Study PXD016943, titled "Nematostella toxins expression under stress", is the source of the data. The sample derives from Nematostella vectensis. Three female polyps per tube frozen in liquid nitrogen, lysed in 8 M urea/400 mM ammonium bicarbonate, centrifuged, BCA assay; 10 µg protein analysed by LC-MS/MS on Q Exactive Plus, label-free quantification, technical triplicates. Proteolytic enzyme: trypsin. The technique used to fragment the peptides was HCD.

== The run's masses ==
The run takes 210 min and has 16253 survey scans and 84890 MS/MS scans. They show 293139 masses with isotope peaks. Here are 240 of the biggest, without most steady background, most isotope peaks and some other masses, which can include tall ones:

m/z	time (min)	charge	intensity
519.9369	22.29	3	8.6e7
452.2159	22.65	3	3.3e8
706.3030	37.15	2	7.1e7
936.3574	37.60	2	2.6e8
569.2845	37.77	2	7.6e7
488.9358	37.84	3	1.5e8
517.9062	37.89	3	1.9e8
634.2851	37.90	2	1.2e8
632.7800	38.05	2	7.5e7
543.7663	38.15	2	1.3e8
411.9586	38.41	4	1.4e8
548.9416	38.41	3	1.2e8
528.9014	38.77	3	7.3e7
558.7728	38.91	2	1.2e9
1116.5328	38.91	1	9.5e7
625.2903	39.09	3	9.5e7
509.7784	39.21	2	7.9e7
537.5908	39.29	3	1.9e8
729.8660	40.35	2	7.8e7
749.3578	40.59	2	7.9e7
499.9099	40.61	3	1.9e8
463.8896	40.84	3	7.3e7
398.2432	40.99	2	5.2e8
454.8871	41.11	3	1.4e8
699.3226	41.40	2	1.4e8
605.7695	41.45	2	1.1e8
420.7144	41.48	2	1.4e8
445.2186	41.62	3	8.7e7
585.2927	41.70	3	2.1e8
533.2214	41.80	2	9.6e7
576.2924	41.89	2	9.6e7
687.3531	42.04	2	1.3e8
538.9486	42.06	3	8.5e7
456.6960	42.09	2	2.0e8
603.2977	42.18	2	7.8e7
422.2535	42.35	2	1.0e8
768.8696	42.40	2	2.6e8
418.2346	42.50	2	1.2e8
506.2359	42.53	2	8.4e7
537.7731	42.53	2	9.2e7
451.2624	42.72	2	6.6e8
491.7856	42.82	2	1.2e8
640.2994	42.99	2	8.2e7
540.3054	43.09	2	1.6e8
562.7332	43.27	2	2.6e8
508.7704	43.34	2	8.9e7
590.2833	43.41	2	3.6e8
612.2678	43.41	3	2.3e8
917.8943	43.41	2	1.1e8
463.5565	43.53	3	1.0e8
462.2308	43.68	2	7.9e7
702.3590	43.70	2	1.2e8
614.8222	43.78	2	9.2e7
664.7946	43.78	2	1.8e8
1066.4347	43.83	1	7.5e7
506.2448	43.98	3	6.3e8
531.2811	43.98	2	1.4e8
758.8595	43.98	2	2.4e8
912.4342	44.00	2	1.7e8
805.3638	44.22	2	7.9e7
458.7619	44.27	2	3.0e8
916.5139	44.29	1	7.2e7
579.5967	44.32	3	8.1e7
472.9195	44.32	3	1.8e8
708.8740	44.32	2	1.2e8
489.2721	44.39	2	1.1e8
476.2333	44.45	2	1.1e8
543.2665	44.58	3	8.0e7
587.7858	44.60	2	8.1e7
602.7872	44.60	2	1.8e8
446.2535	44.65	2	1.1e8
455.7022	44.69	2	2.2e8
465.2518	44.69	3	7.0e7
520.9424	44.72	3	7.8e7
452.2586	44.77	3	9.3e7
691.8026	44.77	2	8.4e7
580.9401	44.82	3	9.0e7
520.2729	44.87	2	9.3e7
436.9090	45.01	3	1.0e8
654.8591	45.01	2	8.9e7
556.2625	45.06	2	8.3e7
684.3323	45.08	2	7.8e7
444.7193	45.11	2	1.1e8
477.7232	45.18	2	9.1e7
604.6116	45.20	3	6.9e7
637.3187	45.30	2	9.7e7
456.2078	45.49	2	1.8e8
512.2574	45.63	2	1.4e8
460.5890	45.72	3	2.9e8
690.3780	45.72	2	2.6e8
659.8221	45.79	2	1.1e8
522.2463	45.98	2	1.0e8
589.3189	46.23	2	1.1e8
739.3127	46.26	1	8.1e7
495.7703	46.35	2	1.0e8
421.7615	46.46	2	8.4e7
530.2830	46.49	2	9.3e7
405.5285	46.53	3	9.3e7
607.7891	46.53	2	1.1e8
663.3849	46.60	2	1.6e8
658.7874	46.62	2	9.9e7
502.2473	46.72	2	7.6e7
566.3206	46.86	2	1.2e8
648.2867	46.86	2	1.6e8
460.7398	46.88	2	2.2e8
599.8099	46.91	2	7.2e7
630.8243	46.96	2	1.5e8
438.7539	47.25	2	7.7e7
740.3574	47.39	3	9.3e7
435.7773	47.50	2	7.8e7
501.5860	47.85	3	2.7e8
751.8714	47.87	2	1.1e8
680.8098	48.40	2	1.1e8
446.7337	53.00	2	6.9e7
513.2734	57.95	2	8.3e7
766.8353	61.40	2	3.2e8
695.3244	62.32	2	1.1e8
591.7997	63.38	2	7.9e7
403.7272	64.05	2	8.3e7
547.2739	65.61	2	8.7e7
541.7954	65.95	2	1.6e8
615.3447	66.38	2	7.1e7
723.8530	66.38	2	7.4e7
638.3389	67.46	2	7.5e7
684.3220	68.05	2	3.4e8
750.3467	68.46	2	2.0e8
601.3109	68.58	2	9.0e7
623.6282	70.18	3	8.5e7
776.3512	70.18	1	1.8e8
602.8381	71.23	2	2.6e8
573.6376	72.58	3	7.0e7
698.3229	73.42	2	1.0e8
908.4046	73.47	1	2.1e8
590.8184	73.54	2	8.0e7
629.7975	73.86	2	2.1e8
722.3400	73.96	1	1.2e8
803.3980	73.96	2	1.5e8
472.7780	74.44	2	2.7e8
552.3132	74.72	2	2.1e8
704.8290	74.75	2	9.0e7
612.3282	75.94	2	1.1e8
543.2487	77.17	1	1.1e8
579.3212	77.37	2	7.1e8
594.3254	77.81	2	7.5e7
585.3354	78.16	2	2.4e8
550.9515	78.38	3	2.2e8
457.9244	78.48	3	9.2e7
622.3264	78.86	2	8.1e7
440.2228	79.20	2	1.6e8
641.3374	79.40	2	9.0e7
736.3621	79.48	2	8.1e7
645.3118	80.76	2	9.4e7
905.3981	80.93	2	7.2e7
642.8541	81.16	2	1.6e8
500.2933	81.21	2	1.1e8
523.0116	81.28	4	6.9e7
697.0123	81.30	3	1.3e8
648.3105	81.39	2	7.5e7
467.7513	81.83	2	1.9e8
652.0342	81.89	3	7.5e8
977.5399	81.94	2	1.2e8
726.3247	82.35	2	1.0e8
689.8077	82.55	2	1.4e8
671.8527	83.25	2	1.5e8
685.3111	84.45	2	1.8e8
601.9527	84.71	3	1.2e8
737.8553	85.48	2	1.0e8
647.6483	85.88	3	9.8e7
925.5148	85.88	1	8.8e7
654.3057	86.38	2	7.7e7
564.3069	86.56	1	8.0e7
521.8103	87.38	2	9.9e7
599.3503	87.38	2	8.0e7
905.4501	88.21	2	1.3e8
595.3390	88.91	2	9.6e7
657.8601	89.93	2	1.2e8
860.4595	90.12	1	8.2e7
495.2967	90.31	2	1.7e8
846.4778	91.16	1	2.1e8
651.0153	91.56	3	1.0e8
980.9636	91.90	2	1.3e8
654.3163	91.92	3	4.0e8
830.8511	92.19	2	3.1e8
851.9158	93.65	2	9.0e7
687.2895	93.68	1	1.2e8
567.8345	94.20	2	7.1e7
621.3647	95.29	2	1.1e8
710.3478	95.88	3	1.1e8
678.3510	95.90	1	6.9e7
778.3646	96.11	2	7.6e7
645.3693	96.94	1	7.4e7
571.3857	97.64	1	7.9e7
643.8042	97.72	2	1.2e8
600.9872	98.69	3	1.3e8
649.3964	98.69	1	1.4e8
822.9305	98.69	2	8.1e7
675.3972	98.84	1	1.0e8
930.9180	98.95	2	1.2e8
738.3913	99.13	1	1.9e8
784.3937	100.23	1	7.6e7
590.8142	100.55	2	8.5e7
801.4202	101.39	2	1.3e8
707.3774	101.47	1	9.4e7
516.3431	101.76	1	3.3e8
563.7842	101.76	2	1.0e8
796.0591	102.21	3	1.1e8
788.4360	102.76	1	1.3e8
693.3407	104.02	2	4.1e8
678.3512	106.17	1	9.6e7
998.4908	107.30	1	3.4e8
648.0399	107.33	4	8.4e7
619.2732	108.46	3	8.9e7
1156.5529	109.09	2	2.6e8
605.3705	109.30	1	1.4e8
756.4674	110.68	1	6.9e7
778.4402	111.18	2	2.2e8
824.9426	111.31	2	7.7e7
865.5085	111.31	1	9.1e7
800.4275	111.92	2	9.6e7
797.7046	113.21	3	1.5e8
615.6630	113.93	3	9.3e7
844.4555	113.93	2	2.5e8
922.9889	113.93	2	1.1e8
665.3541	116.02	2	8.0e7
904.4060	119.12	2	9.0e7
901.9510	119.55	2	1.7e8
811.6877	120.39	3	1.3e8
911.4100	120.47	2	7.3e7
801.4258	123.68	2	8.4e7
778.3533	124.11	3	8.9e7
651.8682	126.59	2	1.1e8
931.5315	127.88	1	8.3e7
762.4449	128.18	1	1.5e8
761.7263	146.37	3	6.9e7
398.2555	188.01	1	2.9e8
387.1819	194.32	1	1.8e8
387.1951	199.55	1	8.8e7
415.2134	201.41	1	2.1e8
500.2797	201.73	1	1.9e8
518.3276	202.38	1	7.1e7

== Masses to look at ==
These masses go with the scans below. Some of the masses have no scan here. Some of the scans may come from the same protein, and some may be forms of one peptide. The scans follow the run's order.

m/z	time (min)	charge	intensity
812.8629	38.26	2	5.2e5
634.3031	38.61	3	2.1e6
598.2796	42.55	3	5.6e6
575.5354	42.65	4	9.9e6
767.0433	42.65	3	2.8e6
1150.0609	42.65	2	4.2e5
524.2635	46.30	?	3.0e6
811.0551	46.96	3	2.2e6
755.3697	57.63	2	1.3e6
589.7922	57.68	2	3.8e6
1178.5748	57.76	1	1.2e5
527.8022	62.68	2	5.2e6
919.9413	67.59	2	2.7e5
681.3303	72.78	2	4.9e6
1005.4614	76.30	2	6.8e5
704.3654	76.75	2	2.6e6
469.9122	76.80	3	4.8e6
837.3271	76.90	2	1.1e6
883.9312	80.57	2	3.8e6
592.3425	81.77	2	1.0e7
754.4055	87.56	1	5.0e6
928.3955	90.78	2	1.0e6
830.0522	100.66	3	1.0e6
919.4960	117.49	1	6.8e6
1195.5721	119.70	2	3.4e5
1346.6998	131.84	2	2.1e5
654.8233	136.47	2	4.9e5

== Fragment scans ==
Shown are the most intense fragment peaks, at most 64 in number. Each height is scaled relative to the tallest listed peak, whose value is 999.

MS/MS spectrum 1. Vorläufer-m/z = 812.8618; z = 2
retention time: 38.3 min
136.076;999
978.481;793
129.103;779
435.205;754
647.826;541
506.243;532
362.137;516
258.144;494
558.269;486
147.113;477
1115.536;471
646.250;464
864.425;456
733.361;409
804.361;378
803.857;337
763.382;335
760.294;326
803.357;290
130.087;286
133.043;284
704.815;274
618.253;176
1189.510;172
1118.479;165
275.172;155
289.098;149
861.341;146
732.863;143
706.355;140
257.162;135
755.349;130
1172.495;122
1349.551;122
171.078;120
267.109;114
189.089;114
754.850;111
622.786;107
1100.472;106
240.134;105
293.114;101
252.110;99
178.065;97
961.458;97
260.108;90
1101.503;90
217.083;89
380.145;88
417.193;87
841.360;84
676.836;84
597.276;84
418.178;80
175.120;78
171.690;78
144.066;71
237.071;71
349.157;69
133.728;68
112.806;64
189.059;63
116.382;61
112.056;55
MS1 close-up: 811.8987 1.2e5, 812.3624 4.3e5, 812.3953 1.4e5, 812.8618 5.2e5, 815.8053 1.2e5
Assigned peaks: 147.113 = y1 +K | 275.172 = y2 +Q | 435.205 = y3 +C[Carbamidomethyl] | 506.243 = y4 +A | 706.355 = y6 +SL | 763.382 = y7 +G | 864.425 = y8 +T | 978.481 = y9 +N | 1115.536 = y10 +H | 558.269 = y10++ | 622.786 = y11++ +E | 754.850 = y13++ +TY | 217.083 = b2 +DT | 380.145 = b3 +Y | 646.250 = b5 +EH | 760.294 = b6 +N | 861.341 = b7 +T | 1118.479 = b10 +GSL | 1189.510 = b11 +A | 1349.551 = b12 +C[Carbamidomethyl] | 129.103 = y1-H2O | 130.087 = y1-NH3 | 257.162 = y2-H2O | 258.144 = y2-NH3 | 417.193 = y3-H2O | 418.178 = y3-NH3 | 961.458 = y9-NH3 | 362.137 = b3-H2O | 1100.472 = b10-H2O | 1172.495 = b11-NH3 | 189.089 = a2 | 618.253 = a5 | 803.357 = prec-H2O++ | 803.857 = prec-NH3++ | 252.110 = internal-HN | 267.109 = internal-EH | 289.098 = internal-C[Carbamidomethyl]Q | 293.114 = internal-YE | 133.043 = immonium C(cam) | 136.076 = immonium Y | 755.349 = y13++ iso1 | 804.361 = prec-NH3++ iso1
Proposed sequence: DTYEHNTGSLAC[Carbamidomethyl]QK isolated at M+1
Conf.: secure, 99%
From: Sushi, von Willebrand factor type A, EGF and pentraxin domain-containing protein 1-like (NEMVEDRAFT_v1g125015, A7SNM7)

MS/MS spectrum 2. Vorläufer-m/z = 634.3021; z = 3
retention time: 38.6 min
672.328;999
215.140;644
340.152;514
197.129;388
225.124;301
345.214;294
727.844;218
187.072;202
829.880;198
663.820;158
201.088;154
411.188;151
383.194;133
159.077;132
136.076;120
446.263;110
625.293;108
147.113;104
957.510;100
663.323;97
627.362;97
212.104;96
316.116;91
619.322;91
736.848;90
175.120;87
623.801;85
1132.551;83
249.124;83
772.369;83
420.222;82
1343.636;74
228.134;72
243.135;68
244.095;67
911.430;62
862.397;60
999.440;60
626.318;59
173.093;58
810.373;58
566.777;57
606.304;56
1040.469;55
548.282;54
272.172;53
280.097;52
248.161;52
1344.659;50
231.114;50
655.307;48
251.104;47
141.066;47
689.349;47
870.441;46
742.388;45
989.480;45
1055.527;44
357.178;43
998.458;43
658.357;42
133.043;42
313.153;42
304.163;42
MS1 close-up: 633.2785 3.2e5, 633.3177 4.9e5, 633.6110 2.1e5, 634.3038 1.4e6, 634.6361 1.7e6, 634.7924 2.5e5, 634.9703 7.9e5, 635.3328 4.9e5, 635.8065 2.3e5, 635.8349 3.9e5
Assigned peaks: 147.113 = y1 +K | 248.161 = y2 +T | 345.214 = y3 +P | 446.263 = y4 +T | 689.349 = y6 +NE | 1132.551 = y10 | 566.777 = y10++ | 623.801 = y11++ +N | 1343.636 = y12 +P | 672.328 = y12++ | 736.848 = y13++ +E | 772.369 = y14++ +A | 829.880 = y15++ +D | 243.135 = b2 +EL | 663.323 = y12-H2O++ | 663.820 = y12-NH3++ | 727.844 = y13-H2O++ | 225.124 = b2-H2O | 340.152 = b3-H2O | 411.188 = b4-H2O | 215.140 = a2 | 159.077 = internal-DA-CO | 173.093 = internal-AE-CO | 187.072 = internal-DA | 201.088 = internal-AE | 212.104 = internal-PN | 244.095 = internal-NE | 316.116 = internal-DAE | 655.307 = internal-PNGEEK
Proposed sequence: ELDAEPNGEEKNETPTK
Conf.: secure, 99%
From: Uncharacterized protein (NEMVEDRAFT_v1g242530, A7S372)

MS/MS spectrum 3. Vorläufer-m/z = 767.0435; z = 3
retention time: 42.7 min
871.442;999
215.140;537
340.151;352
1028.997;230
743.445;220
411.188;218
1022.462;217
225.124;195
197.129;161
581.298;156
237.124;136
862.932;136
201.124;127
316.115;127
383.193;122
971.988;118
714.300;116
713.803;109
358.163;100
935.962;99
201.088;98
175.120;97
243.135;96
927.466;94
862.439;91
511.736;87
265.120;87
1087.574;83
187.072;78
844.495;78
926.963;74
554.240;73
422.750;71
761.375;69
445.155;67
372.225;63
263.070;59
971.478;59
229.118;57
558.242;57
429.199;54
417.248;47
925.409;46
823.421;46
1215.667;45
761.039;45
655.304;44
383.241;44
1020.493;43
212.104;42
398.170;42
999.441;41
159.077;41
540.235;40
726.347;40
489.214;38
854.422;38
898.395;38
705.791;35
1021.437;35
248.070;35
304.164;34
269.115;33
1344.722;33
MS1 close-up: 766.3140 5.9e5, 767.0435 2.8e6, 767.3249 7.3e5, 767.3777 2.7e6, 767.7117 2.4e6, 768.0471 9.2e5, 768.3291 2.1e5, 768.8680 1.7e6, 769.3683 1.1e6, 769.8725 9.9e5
Compared with scan 2, the neutral mass is about 398.22 Da heavier. Recurring here: that scan's b2. Moved by the same mass, divided by the ion's charge: that scan's y3 to 743.445 (y6 here), y4 to 844.495 (y7 here), y6 to 1087.574 (y9 here), y12++ to 871.442 (y15++ here), y13++ to 935.962 (y16++ here).
Assigned peaks: 175.120 = y1 +R | 304.164 = y2 +E | 417.248 = y3 +L | 743.445 = y6 +PTK | 372.225 = y6++ | 844.495 = y7 +T | 422.750 = y7++ | 1087.574 = y9 +NE | 1215.667 = y10 +K | 1344.722 = y11 +E | 871.442 = y15++ | 935.962 = y16++ +E | 971.478 = y17++ +A | 1028.997 = y18++ +D | 243.135 = b2 +EL | 358.163 = b3 +D | 429.199 = b4 +A | 558.242 = b5 +E | 655.304 = b6 +P | 862.439 = y15-H2O++ | 862.932 = y15-NH3++ | 926.963 = y16-H2O++ | 1020.493 = y18-NH3++ | 225.124 = b2-H2O | 340.151 = b3-H2O | 411.188 = b4-H2O | 540.235 = b5-H2O | 215.140 = a2 | 761.039 = prec-H2O+++ | 761.375 = prec-NH3+++ | 159.077 = internal-DA-CO | 187.072 = internal-DA | 201.088 = internal-AE | 201.124 = internal-LD-CO | 212.104 = internal-PN | 229.118 = internal-LD | 316.115 = internal-DAE | 398.170 = internal-EPNG | 927.466 = y16-H2O++ iso1 | 971.988 = y17++ iso1
Proposed sequence: ELDAEPNGEEKNETPTKLER
Conf.: secure, 99%
From: Uncharacterized protein (NEMVEDRAFT_v1g242530, A7S372)

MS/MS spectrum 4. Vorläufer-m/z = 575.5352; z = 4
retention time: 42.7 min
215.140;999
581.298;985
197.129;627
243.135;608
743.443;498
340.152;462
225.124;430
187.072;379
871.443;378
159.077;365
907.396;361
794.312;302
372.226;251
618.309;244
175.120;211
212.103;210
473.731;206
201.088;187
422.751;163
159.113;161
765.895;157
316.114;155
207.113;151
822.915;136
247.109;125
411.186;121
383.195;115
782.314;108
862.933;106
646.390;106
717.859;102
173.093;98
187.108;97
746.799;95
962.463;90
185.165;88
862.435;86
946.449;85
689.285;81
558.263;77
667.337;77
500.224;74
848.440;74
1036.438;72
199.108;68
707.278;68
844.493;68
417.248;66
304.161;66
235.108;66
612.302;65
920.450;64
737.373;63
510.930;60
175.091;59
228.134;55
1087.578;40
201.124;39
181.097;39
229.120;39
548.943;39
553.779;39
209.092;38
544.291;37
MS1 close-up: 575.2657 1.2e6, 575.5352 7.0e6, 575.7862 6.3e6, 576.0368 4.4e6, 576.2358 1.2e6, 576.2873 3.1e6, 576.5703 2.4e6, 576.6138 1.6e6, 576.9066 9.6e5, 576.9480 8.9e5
Same neutral mass as scan 3, at another charge and at about the same time. Recurring here: scan 3's y2, y3, y6, y6++, y7, y7++, y9 and y15++.
Assigned peaks: 175.120 = y1 +R | 304.161 = y2 +E | 417.248 = y3 +L | 646.390 = y5 +TK | 743.443 = y6 +P | 372.226 = y6++ | 844.493 = y7 +T | 422.751 = y7++ | 1087.578 = y9 +NE | 544.291 = y9++ | 765.895 = y13++ | 510.930 = y13+++ | 822.915 = y14++ +N | 548.943 = y14+++ | 871.443 = y15++ +P | 581.298 = y15+++ | 243.135 = b2 +EL | 862.435 = y15-H2O++ | 862.933 = y15-NH3++ | 225.124 = b2-H2O | 340.152 = b3-H2O | 411.186 = b4-H2O | 215.140 = a2 | 159.077 = internal-DA-CO | 173.093 = internal-AE-CO | 181.097 = internal-TP-H2O | 187.072 = internal-DA | 199.108 = internal-TP | 201.088 = internal-AE | 201.124 = internal-LD-CO | 212.103 = internal-PN | 229.120 = internal-LD | 316.114 = internal-DAE
Proposed sequence: ELDAEPNGEEKNETPTKLER
Conf.: secure, 99%
From: Uncharacterized protein (NEMVEDRAFT_v1g242530, A7S372)

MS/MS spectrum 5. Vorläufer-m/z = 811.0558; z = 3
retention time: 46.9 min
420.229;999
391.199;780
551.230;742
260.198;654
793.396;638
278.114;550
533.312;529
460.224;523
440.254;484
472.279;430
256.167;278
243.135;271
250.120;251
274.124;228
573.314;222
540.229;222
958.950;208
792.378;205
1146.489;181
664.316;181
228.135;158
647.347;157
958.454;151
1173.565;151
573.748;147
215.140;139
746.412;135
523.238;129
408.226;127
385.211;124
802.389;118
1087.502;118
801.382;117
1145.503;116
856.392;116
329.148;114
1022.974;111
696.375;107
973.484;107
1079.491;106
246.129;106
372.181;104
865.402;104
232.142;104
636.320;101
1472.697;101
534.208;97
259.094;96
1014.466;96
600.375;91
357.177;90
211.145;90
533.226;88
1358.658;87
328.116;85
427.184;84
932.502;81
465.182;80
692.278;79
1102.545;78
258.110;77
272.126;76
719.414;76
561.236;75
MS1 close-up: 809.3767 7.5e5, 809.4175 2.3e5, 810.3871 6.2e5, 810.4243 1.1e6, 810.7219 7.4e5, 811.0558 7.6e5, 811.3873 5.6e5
Assigned peaks: 260.198 = y2 +LK | 472.279 = y4 +PD | 600.375 = y5 +K | 973.484 = y8 +DEE | 1102.545 = y9 +E | 1173.565 = y10 +A | 1358.658 = y12 +GQ | 1472.697 = y13 +N | 865.402 = y15++ +EQ | 958.454 = y17++ +SV | 1022.974 = y18++ +E | 1087.502 = y19++ +E | 256.167 = b3 +AAI | 385.211 = b4 +E | 792.378 = y14-NH3++ | 856.392 = y15-H2O++ | 1014.466 = y18-NH3++ | 329.148 = internal-QAE | 357.177 = internal-VEQ | 372.181 = internal-IEE | 958.950 = y17++ iso1
Proposed sequence: AAIEESVEQNGQAEDEEKPDLK isolated at M+2
Conf.: secure, 99%
From: Uncharacterized protein (NEMVEDRAFT_v1g242530, A7S372)

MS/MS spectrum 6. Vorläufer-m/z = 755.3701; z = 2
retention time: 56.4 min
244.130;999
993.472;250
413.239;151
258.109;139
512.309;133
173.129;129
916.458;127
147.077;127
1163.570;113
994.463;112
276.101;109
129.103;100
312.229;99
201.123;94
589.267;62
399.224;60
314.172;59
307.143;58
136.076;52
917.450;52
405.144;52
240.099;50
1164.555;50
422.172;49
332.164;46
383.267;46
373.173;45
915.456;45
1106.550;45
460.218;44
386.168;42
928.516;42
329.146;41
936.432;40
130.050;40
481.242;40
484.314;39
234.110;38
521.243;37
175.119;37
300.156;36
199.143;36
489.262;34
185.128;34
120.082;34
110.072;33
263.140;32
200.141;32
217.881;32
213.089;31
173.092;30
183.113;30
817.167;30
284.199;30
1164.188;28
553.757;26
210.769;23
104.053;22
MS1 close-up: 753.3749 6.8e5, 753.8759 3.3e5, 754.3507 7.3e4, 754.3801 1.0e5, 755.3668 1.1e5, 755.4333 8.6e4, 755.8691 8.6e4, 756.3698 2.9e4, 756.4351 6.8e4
Assigned peaks: 307.143 = y2 +C[Carbamidomethyl]K | 422.172 = y3 +D | 521.243 = y4 +V | 936.432 = y8 | 993.472 = y9 +G | 1106.550 = y10 +L | 1163.570 = y11 +G | 129.103 = y1-H2O | 405.144 = y3-NH3 | 460.218 = y8-NH3++ | 258.109 = b3-H2O | 329.146 = b4-H2O | 386.168 = b5-H2O | 147.077 = a2
Proposed sequence: SSTAGLGSTNIVDC[Carbamidomethyl]K
Conf.: secure, 99%
From: Sushi, von Willebrand factor type A, EGF and pentraxin domain-containing protein 1-like (NEMVEDRAFT_v1g125015, A7SNM7)

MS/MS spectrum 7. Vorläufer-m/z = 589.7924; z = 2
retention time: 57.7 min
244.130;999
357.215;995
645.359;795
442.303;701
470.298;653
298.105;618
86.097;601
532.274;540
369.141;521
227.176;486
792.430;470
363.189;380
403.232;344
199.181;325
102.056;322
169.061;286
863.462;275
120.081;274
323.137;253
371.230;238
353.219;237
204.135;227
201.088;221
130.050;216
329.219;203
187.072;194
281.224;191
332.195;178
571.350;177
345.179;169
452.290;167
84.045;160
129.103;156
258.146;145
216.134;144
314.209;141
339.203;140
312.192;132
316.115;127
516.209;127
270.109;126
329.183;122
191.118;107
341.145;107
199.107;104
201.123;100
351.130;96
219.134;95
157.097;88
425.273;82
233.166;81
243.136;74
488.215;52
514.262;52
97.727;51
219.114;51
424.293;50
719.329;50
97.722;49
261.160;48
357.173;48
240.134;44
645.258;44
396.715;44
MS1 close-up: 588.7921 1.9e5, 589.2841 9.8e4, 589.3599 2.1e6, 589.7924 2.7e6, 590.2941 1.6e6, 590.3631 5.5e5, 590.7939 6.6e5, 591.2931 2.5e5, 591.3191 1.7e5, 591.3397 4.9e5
Assigned peaks: 204.135 = y2 +GK | 332.195 = y3 +Q | 403.232 = y4 +A | 532.274 = y5 +E | 645.359 = y6 +L | 792.430 = y7 +F | 396.715 = y7++ | 863.462 = y8 +A | 187.072 = b2 +EG | 316.115 = b3 +E | 129.103 = y1-H2O | 514.262 = y5-H2O | 169.061 = b2-H2O | 298.105 = b3-H2O | 369.141 = b4-H2O | 516.209 = b5-H2O | 102.056 = a1 | 84.045 = immonium E-H2O | 86.097 = immonium L/I | 120.081 = immonium F
Proposed sequence: EGEAFLEAQGK
Conf.: secure, 99%
From: Uncharacterized protein (NEMVEDRAFT_v1g242530, A7S372)

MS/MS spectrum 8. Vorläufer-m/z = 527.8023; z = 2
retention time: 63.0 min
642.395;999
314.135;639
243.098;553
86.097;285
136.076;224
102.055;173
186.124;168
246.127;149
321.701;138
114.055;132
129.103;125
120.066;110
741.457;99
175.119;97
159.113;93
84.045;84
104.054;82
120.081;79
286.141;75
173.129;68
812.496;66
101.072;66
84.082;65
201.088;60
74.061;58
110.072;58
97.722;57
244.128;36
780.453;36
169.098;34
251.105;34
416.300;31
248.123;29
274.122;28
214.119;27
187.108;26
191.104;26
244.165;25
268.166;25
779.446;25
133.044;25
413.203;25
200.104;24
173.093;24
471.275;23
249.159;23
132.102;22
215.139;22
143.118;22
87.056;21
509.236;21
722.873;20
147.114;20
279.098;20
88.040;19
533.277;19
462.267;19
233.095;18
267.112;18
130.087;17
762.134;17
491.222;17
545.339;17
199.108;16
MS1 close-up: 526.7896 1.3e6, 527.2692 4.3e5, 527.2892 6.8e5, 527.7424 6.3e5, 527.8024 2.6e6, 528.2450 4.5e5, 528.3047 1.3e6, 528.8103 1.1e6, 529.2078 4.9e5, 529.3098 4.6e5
Assigned peaks: 175.119 = y1 +R | 416.300 = y3 +LK | 545.339 = y4 +E | 642.395 = y5 +P | 321.701 = y5++ | 741.457 = y6 +V | 812.496 = y7 +A | 471.275 = y8++ +E | 114.055 = b1 +[Acetyl]-A | 243.098 = b2 +E | 314.135 = b3 +A | 413.203 = b4 +V | 462.267 = y8-H2O++ | 286.141 = a3 | 173.093 = internal-EA-CO | 201.088 = internal-EA | 268.166 = internal-AVP | 84.045 = immonium E-H2O | 84.082 = immonium K-NH3 | 86.097 = immonium L/I | 102.055 = immonium E
Proposed sequence: [Acetyl]-AEAVPELKR
Conf.: secure, 99%
From: Uncharacterized protein (NEMVEDRAFT_v1g242530, A7S372)

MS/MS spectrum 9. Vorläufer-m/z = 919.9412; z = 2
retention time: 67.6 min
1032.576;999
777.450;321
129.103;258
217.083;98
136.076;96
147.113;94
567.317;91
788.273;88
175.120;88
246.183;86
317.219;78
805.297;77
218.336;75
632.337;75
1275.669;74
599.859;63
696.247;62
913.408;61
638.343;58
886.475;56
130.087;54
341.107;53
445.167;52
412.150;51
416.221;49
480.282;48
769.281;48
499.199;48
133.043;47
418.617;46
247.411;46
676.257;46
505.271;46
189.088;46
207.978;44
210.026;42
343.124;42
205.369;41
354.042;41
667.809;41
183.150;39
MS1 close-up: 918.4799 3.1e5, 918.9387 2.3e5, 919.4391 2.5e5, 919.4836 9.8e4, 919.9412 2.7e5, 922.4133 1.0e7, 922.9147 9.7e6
Assigned peaks: 147.113 = y1 +K | 246.183 = y2 +V | 317.219 = y3 +A | 480.282 = y4 +Y | 567.317 = y5 +S | 777.450 = y7 +PI | 1032.576 = y10 +PGT | 1275.669 = y12 +NE | 638.343 = y12++ | 217.083 = b2 +SE | 676.257 = b7 | 805.297 = b8 +E | 129.103 = y1-H2O | 130.087 = y1-NH3 | 343.124 = b4-H2O | 788.273 = b8-NH3 | 189.088 = a2 | 445.167 = internal-SNNE | 136.076 = immonium Y
Proposed sequence: SEGSSNNEPGTPISYAVK isolated at M+2
Conf.: secure, 99%
From: Sushi, von Willebrand factor type A, EGF and pentraxin domain-containing protein 1-like (NEMVEDRAFT_v1g125015, A7SNM7)

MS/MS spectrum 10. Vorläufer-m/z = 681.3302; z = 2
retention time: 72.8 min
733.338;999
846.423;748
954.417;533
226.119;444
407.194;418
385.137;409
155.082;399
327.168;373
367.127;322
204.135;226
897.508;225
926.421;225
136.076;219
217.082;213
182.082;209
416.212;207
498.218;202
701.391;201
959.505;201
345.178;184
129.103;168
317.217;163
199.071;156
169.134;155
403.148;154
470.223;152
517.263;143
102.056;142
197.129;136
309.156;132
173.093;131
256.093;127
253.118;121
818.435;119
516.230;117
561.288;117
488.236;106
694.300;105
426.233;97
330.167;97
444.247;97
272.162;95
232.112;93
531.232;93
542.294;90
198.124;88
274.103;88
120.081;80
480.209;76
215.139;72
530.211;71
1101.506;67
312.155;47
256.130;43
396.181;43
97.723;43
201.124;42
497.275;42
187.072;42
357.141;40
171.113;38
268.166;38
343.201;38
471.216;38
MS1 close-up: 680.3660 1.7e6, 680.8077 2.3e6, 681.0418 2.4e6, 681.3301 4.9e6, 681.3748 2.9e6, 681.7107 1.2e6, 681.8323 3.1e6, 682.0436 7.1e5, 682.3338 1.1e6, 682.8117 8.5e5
Assigned peaks: 204.135 = y2 +GK | 317.217 = y3 +L | 561.288 = y5 +ED | 733.338 = y7 +GD | 846.423 = y8 +I | 959.505 = y9 +I | 187.072 = b2 +EG | 274.103 = b3 +S | 403.148 = b4 +E | 516.230 = b5 +I | 129.103 = y1-H2O | 256.093 = b3-H2O | 385.137 = b4-H2O | 498.218 = b5-H2O | 102.056 = a1 | 488.236 = a5 | 312.155 = internal-SEI-H2O | 330.167 = internal-SEI
Proposed sequence: EGSEIIGDEDLGK
Conf.: secure, 99%
From: Uncharacterized protein (NEMVEDRAFT_v1g242530, A7S372)

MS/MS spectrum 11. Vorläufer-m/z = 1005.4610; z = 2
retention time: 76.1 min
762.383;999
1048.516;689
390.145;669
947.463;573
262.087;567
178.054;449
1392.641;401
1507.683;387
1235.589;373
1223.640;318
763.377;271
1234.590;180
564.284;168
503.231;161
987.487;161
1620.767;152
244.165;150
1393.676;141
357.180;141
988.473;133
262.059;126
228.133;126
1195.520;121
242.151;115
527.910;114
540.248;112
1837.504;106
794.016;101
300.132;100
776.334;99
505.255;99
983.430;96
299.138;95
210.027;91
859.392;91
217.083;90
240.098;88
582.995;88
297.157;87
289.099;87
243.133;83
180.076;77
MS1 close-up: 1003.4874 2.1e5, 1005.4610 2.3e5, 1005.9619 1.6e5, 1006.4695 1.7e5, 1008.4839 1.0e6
Assigned peaks: 564.284 = y5 | 762.383 = y7 +PT | 947.463 = y9 +GQ | 1048.516 = y10 +T | 1234.590 = y11 +W | 1392.641 = y13 +GT | 1507.683 = y14 +D | 1620.767 = y15 +L | 262.087 = b2 +TC[Carbamidomethyl] | 390.145 = b3 +Q | 503.231 = b4 +L | 776.334 = b7 +DGT | 242.151 = internal-QL | 289.099 = internal-C[Carbamidomethyl]Q | 357.180 = internal-QLD
Proposed sequence: TC[Carbamidomethyl]QLDGTWTGQPTSC[Carbamidomethyl]VAK
Conf.: secure, 99%
From: Sushi, von Willebrand factor type A, EGF and pentraxin domain-containing protein 1-like (NEMVEDRAFT_v1g125015, A7SNM7)

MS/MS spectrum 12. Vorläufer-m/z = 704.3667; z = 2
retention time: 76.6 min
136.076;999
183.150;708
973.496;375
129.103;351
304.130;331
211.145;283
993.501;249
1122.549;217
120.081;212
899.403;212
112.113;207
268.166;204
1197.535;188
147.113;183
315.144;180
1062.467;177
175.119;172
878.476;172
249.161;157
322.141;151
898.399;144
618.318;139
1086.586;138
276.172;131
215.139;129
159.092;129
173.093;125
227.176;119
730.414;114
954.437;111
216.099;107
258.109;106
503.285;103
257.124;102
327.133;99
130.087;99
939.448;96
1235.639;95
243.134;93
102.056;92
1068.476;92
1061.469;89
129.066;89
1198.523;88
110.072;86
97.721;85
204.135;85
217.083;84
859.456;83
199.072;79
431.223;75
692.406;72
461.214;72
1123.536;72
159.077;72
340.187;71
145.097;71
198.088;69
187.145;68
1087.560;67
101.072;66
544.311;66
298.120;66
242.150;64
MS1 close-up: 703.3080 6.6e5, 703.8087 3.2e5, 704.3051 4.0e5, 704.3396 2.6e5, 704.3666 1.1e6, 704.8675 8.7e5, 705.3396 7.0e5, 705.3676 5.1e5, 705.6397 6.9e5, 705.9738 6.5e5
Assigned peaks: 175.119 = y1 +R | 692.406 = y5 | 878.476 = y7 +GE | 993.501 = y8 +D | 1122.549 = y9 +E | 1235.639 = y10 +L | 618.318 = y10++ | 173.093 = b2 +AT | 431.223 = y7-NH3++ | 268.166 = b3-H2O | 145.097 = a2 | 102.056 = immonium E | 120.081 = immonium F
Proposed sequence: ATLEDGEEFLKR
Conf.: secure, 99%
From: Uncharacterized protein (NEMVEDRAFT_v1g242530, A7S372)

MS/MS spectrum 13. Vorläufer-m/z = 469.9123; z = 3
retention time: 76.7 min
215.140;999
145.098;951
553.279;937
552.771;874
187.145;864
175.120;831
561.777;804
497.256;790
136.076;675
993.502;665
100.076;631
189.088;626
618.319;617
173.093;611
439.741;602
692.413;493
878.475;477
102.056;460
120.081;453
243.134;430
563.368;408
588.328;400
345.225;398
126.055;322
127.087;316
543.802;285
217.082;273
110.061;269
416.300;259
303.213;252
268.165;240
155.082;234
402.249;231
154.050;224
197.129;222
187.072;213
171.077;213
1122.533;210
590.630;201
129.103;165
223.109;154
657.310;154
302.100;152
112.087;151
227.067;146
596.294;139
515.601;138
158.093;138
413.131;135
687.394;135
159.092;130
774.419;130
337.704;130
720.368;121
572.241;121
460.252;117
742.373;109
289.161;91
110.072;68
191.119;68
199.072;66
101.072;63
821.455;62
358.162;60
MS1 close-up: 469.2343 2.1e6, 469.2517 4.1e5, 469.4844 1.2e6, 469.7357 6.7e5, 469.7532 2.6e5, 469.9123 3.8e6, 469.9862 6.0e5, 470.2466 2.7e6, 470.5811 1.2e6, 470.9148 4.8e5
Same neutral mass as scan 12, at another charge and at about the same time. Shared peaks include scan 12's b2, y1, y5, y7, y8 and y10++.
Assigned peaks: 175.120 = y1 +R | 303.213 = y2 +K | 416.300 = y3 +L | 563.368 = y4 +F | 692.413 = y5 +E | 821.455 = y6 +E | 878.475 = y7 +G | 439.741 = y7++ | 993.502 = y8 +D | 497.256 = y8++ | 561.777 = y9++ +E | 618.319 = y10++ +L | 173.093 = b2 +AT | 158.093 = y1-NH3 | 337.704 = y5-H2O++ | 552.771 = y9-H2O++ | 155.082 = b2-H2O | 268.165 = b3-H2O | 145.098 = a2 | 187.072 = internal-GE | 187.145 = internal-TL-CO | 197.129 = internal-TL-H2O | 215.140 = internal-TL | 243.134 = internal-LE | 302.100 = internal-EDG | 358.162 = internal-LED | 102.056 = immonium E | 112.087 = immonium R-NH3 | 120.081 = immonium F
Proposed sequence: ATLEDGEEFLKR
Conf.: secure, 99%
From: Uncharacterized protein (NEMVEDRAFT_v1g242530, A7S372)

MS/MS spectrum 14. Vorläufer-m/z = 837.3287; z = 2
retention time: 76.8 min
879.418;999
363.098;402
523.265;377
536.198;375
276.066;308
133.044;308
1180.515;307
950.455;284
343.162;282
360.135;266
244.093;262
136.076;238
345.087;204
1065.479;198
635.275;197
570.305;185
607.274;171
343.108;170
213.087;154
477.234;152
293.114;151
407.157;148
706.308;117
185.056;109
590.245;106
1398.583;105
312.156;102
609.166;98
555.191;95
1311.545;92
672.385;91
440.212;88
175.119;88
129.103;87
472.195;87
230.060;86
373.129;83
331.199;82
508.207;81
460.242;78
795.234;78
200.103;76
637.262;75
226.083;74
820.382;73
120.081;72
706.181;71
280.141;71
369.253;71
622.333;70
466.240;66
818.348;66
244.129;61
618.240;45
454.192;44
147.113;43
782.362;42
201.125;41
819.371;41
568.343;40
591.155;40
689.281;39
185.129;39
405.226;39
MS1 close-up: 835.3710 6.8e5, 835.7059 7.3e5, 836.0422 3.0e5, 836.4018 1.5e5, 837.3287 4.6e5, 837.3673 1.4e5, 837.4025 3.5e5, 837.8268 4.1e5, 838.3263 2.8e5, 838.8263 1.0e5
Assigned peaks: 175.119 = y1 +R | 466.240 = y4 +GSF | 523.265 = y5 +G | 622.333 = y6 +V | 782.362 = y7 +C[Carbamidomethyl] | 879.418 = y8 +P | 440.212 = y8++ | 950.455 = y9 +A | 1065.479 = y10 +D | 1180.515 = y11 +D | 1311.545 = y12 +M | 1398.583 = y13 +S | 276.066 = b2 +C[Carbamidomethyl]D | 363.098 = b3 +S | 609.166 = b5 +MD | 795.234 = b7 +DA | 345.087 = b3-H2O | 591.155 = b5-H2O | 706.181 = b6-H2O | 133.044 = a1 | 120.081 = immonium F
Proposed sequence: C[Carbamidomethyl]DSMDDAPC[Carbamidomethyl]VGGSFR
Conf.: secure, 99%
From: Lysozyme (NEMVEDRAFT_v1g242983, A7S5E7)

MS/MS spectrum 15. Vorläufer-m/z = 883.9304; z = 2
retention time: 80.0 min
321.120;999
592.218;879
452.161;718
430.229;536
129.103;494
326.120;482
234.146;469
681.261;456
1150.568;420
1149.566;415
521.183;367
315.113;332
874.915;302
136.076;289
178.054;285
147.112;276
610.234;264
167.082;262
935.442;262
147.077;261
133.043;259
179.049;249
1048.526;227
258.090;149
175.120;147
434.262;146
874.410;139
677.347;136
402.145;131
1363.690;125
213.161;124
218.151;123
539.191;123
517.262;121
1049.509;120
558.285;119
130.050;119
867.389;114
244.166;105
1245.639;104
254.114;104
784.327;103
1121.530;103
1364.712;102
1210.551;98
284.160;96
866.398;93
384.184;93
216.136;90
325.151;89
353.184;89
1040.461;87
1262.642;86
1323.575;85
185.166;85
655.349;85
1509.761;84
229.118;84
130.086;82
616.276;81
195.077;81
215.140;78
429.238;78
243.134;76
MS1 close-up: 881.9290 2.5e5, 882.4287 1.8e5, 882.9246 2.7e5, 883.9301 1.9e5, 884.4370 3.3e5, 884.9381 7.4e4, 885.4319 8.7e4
Assigned peaks: 147.112 = y1 +K | 234.146 = y2 +S | 434.262 = y4 +SI | 677.347 = y7 +GAD | 935.442 = y9 +EE | 1048.526 = y10 +L | 1149.566 = y11 +T | 1262.642 = y12 +I | 1363.690 = y13 +T | 258.090 = b2 +C[Carbamidomethyl]P | 315.113 = b3 +G | 402.145 = b4 +S | 616.276 = b6 +TI | 129.103 = y1-H2O | 130.086 = y1-NH3 | 216.136 = y2-H2O | 1245.639 = y12-NH3 | 133.043 = a1 | 874.410 = prec-NH3++ | 874.915 = prec-NH3++ iso1 | 1150.568 = y11 iso1
Proposed sequence: C[Carbamidomethyl]PGSTITLEEGADSISK isolated at M+2
Conf.: secure, 99%
From: Sushi, von Willebrand factor type A, EGF and pentraxin domain-containing protein 1-like (NEMVEDRAFT_v1g125015, A7SNM7)

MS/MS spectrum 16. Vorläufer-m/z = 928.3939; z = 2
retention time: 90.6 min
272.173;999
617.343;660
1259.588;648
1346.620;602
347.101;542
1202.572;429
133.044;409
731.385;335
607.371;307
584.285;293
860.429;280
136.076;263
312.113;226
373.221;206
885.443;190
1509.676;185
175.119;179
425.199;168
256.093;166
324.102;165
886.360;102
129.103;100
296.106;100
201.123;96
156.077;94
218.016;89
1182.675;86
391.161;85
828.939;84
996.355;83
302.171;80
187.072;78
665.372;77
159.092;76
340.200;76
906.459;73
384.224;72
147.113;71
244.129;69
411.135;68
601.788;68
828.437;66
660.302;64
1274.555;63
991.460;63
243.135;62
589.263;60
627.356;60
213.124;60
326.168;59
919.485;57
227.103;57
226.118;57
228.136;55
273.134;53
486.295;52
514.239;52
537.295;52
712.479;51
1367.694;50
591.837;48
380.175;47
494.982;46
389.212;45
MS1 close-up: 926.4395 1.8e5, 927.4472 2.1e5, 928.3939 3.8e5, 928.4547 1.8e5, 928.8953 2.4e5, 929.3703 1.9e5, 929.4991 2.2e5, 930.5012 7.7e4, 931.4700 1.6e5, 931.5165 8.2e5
Assigned peaks: 175.119 = y1 +R | 272.173 = y2 +P | 373.221 = y3 +T | 617.343 = y5 +PF | 731.385 = y6 +N | 860.429 = y7 +E | 991.460 = y8 +M | 1202.572 = y10 +PN | 601.788 = y10++ | 1259.588 = y11 +G | 1346.620 = y12 +S | 1509.676 = y13 +Y | 187.072 = b2 +GE | 347.101 = b3 +C[Carbamidomethyl] | 996.355 = b9 | 296.106 = internal-C[Carbamidomethyl]Y-CO | 324.102 = internal-C[Carbamidomethyl]Y | 411.135 = internal-C[Carbamidomethyl]YS | 133.044 = immonium C(cam) | 136.076 = immonium Y
Proposed sequence: GEC[Carbamidomethyl]YSGPNMENPFTPR
Conf.: secure, 99%
From: Lysozyme (NEMVEDRAFT_v1g242983, A7S5E7)

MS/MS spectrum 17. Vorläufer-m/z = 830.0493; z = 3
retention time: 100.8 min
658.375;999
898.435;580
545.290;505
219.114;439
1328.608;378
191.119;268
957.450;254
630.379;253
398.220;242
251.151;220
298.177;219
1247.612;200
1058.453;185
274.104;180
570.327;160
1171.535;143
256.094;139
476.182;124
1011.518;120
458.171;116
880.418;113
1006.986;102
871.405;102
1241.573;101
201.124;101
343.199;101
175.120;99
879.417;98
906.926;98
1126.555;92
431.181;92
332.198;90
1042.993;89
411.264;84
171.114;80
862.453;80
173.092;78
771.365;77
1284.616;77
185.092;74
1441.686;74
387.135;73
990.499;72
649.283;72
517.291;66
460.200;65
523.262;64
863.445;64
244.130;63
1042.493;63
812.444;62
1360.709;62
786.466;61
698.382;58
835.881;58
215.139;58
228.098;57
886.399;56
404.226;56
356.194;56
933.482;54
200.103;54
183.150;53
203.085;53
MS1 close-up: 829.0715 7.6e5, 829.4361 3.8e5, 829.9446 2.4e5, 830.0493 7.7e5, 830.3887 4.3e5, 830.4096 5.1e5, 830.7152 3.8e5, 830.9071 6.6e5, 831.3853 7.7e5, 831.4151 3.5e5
Assigned peaks: 175.120 = y1 +R | 404.226 = y4 +AGT | 886.399 = y8 | 1058.453 = y10 +GD | 1171.535 = y11 +L | 1284.616 = y12 +I | 771.365 = y15++ +GAE | 835.881 = y16++ +E | 871.405 = y17++ +A | 906.926 = y18++ +A | 957.450 = y19++ +T | 1006.986 = y20++ +V | 1042.493 = y21++ +A | 274.104 = b3 +DGT | 476.182 = b5 +MA | 256.094 = b3-H2O | 387.135 = b4-H2O | 458.171 = b5-H2O | 244.130 = internal-TAA | 343.199 = internal-AVTA | 1042.993 = y21++ iso1
Proposed sequence: DGTMAVTAAEGAEILGDHDTEAGTR
Conf.: secure, 99%
From: Uncharacterized protein (NEMVEDRAFT_v1g242530, A7S372)

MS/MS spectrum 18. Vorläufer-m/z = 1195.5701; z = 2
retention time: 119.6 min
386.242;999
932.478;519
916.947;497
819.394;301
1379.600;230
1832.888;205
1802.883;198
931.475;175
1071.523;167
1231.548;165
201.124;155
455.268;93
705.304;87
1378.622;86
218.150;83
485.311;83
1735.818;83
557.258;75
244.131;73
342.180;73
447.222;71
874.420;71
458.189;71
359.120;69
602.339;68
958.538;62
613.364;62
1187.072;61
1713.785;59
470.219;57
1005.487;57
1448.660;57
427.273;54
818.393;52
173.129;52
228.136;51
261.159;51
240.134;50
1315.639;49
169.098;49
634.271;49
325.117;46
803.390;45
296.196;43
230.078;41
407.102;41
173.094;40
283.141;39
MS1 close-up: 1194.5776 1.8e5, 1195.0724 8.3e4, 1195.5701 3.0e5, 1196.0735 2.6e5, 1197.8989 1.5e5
Assigned peaks: 218.150 = y2 +AK | 386.242 = y4 +PA | 485.311 = y5 +V | 1071.523 = y10 | 1231.548 = y11 +C[Carbamidomethyl] | 1378.622 = y12 +F | 1735.818 = y15 +PFI | 1832.888 = y16 +P | 916.947 = y16++ | 557.258 = b5 | 201.124 = y2-NH3 | 169.098 = internal-PA | 230.078 = internal-DN | 240.134 = internal-PAA | 359.120 = internal-DNE | 455.268 = internal-PPFI | 458.189 = internal-VDNE | 602.339 = internal-PPFIF
Proposed sequence: VVDNEPPFIFC[Carbamidomethyl]PDNMEVPAAK isolated at M+1
Conf.: probable, 90%
From: Sushi, von Willebrand factor type A, EGF and pentraxin domain-containing protein 1-like (NEMVEDRAFT_v1g125015, A7SNM7)

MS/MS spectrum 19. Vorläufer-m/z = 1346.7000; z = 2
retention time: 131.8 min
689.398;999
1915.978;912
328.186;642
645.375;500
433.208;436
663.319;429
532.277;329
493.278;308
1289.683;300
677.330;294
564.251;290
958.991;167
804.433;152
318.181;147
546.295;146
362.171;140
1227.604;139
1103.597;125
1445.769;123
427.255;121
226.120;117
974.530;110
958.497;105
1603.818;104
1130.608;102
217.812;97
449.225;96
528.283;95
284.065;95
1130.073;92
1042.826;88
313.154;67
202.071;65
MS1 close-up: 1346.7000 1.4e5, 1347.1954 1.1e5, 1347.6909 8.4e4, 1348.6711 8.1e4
Assigned peaks: nothing assigned
Proposed sequence: unidentified

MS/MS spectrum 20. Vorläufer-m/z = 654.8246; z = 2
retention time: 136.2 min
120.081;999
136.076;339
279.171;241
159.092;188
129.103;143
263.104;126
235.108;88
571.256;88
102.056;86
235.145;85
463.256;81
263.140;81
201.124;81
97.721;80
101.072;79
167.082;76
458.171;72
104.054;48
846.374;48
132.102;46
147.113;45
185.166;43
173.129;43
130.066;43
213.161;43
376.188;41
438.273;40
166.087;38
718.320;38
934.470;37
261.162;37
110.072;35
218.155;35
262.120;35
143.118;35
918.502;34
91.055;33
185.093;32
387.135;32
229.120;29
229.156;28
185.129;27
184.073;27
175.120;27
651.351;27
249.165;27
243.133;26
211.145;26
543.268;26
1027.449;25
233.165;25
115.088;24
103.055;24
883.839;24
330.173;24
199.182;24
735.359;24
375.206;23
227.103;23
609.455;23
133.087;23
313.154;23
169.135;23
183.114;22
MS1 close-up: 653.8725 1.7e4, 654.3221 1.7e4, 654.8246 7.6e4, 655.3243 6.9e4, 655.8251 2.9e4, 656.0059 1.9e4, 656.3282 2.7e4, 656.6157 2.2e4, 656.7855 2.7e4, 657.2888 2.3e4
Assigned peaks: nothing assigned
Proposed sequence: unassigned

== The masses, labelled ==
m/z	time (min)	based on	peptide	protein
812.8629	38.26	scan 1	DTYEHNTGSLAC[Carbamidomethyl]QK isolated at M+1	Sushi, von Willebrand factor type A, EGF and pentraxin domain-containing protein 1-like (A7SNM7)
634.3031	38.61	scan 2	ELDAEPNGEEKNETPTK	Uncharacterized protein (A7S372)
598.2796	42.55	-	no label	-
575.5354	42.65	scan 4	ELDAEPNGEEKNETPTKLER	Uncharacterized protein (A7S372)
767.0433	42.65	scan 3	ELDAEPNGEEKNETPTKLER	Uncharacterized protein (A7S372)
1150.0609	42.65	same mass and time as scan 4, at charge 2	ELDAEPNGEEKNETPTKLER	Uncharacterized protein (A7S372)
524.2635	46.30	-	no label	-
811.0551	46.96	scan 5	AAIEESVEQNGQAEDEEKPDLK isolated at M+2	Uncharacterized protein (A7S372)
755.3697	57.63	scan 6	SSTAGLGSTNIVDC[Carbamidomethyl]K	Sushi, von Willebrand factor type A, EGF and pentraxin domain-containing protein 1-like (A7SNM7)
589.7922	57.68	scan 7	EGEAFLEAQGK	Uncharacterized protein (A7S372)
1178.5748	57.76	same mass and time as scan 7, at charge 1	EGEAFLEAQGK	Uncharacterized protein (A7S372)
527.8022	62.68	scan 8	[Acetyl]-AEAVPELKR	Uncharacterized protein (A7S372)
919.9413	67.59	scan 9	SEGSSNNEPGTPISYAVK isolated at M+2	Sushi, von Willebrand factor type A, EGF and pentraxin domain-containing protein 1-like (A7SNM7)
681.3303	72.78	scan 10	EGSEIIGDEDLGK	Uncharacterized protein (A7S372)
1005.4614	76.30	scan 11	TC[Carbamidomethyl]QLDGTWTGQPTSC[Carbamidomethyl]VAK	Sushi, von Willebrand factor type A, EGF and pentraxin domain-containing protein 1-like (A7SNM7)
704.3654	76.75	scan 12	ATLEDGEEFLKR	Uncharacterized protein (A7S372)
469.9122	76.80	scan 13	ATLEDGEEFLKR	Uncharacterized protein (A7S372)
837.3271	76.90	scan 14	C[Carbamidomethyl]DSMDDAPC[Carbamidomethyl]VGGSFR	Lysozyme (A7S5E7)
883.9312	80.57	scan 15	C[Carbamidomethyl]PGSTITLEEGADSISK isolated at M+2	Sushi, von Willebrand factor type A, EGF and pentraxin domain-containing protein 1-like (A7SNM7)
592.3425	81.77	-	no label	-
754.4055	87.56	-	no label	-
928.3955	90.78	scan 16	GEC[Carbamidomethyl]YSGPNMENPFTPR	Lysozyme (A7S5E7)
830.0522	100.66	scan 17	DGTMAVTAAEGAEILGDHDTEAGTR	Uncharacterized protein (A7S372)
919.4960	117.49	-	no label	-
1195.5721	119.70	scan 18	VVDNEPPFIFC[Carbamidomethyl]PDNMEVPAAK isolated at M+1	Sushi, von Willebrand factor type A, EGF and pentraxin domain-containing protein 1-like (A7SNM7)
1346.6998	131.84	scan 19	no label	-
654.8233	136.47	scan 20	no label	-

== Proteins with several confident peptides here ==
- Scans 1, 6, 9, 11, 15 and 18: 6 peptides of Sushi, von Willebrand factor type A, EGF and pentraxin domain-containing protein 1-like (NEMVEDRAFT_v1g125015, A7SNM7). These scans cover residues 70-84, 207-224, 377-397, 746-759, 814-830 and 1180-1197 of its 1255 residues.
- Scans 2, 3, 4, 5, 7, 8, 10, 12, 13 and 17: 8 peptides of Uncharacterized protein (NEMVEDRAFT_v1g242530, A7S372). These scans cover residues 2-10, 20-30, 43-62, 72-84, 118-142, 150-171 and 178-189 of its 202 residues.
- Scans 14 and 16: 2 peptides of Lysozyme (NEMVEDRAFT_v1g242983, A7S5E7). These scans cover residues 120-135 and 149-163 of its 187 residues.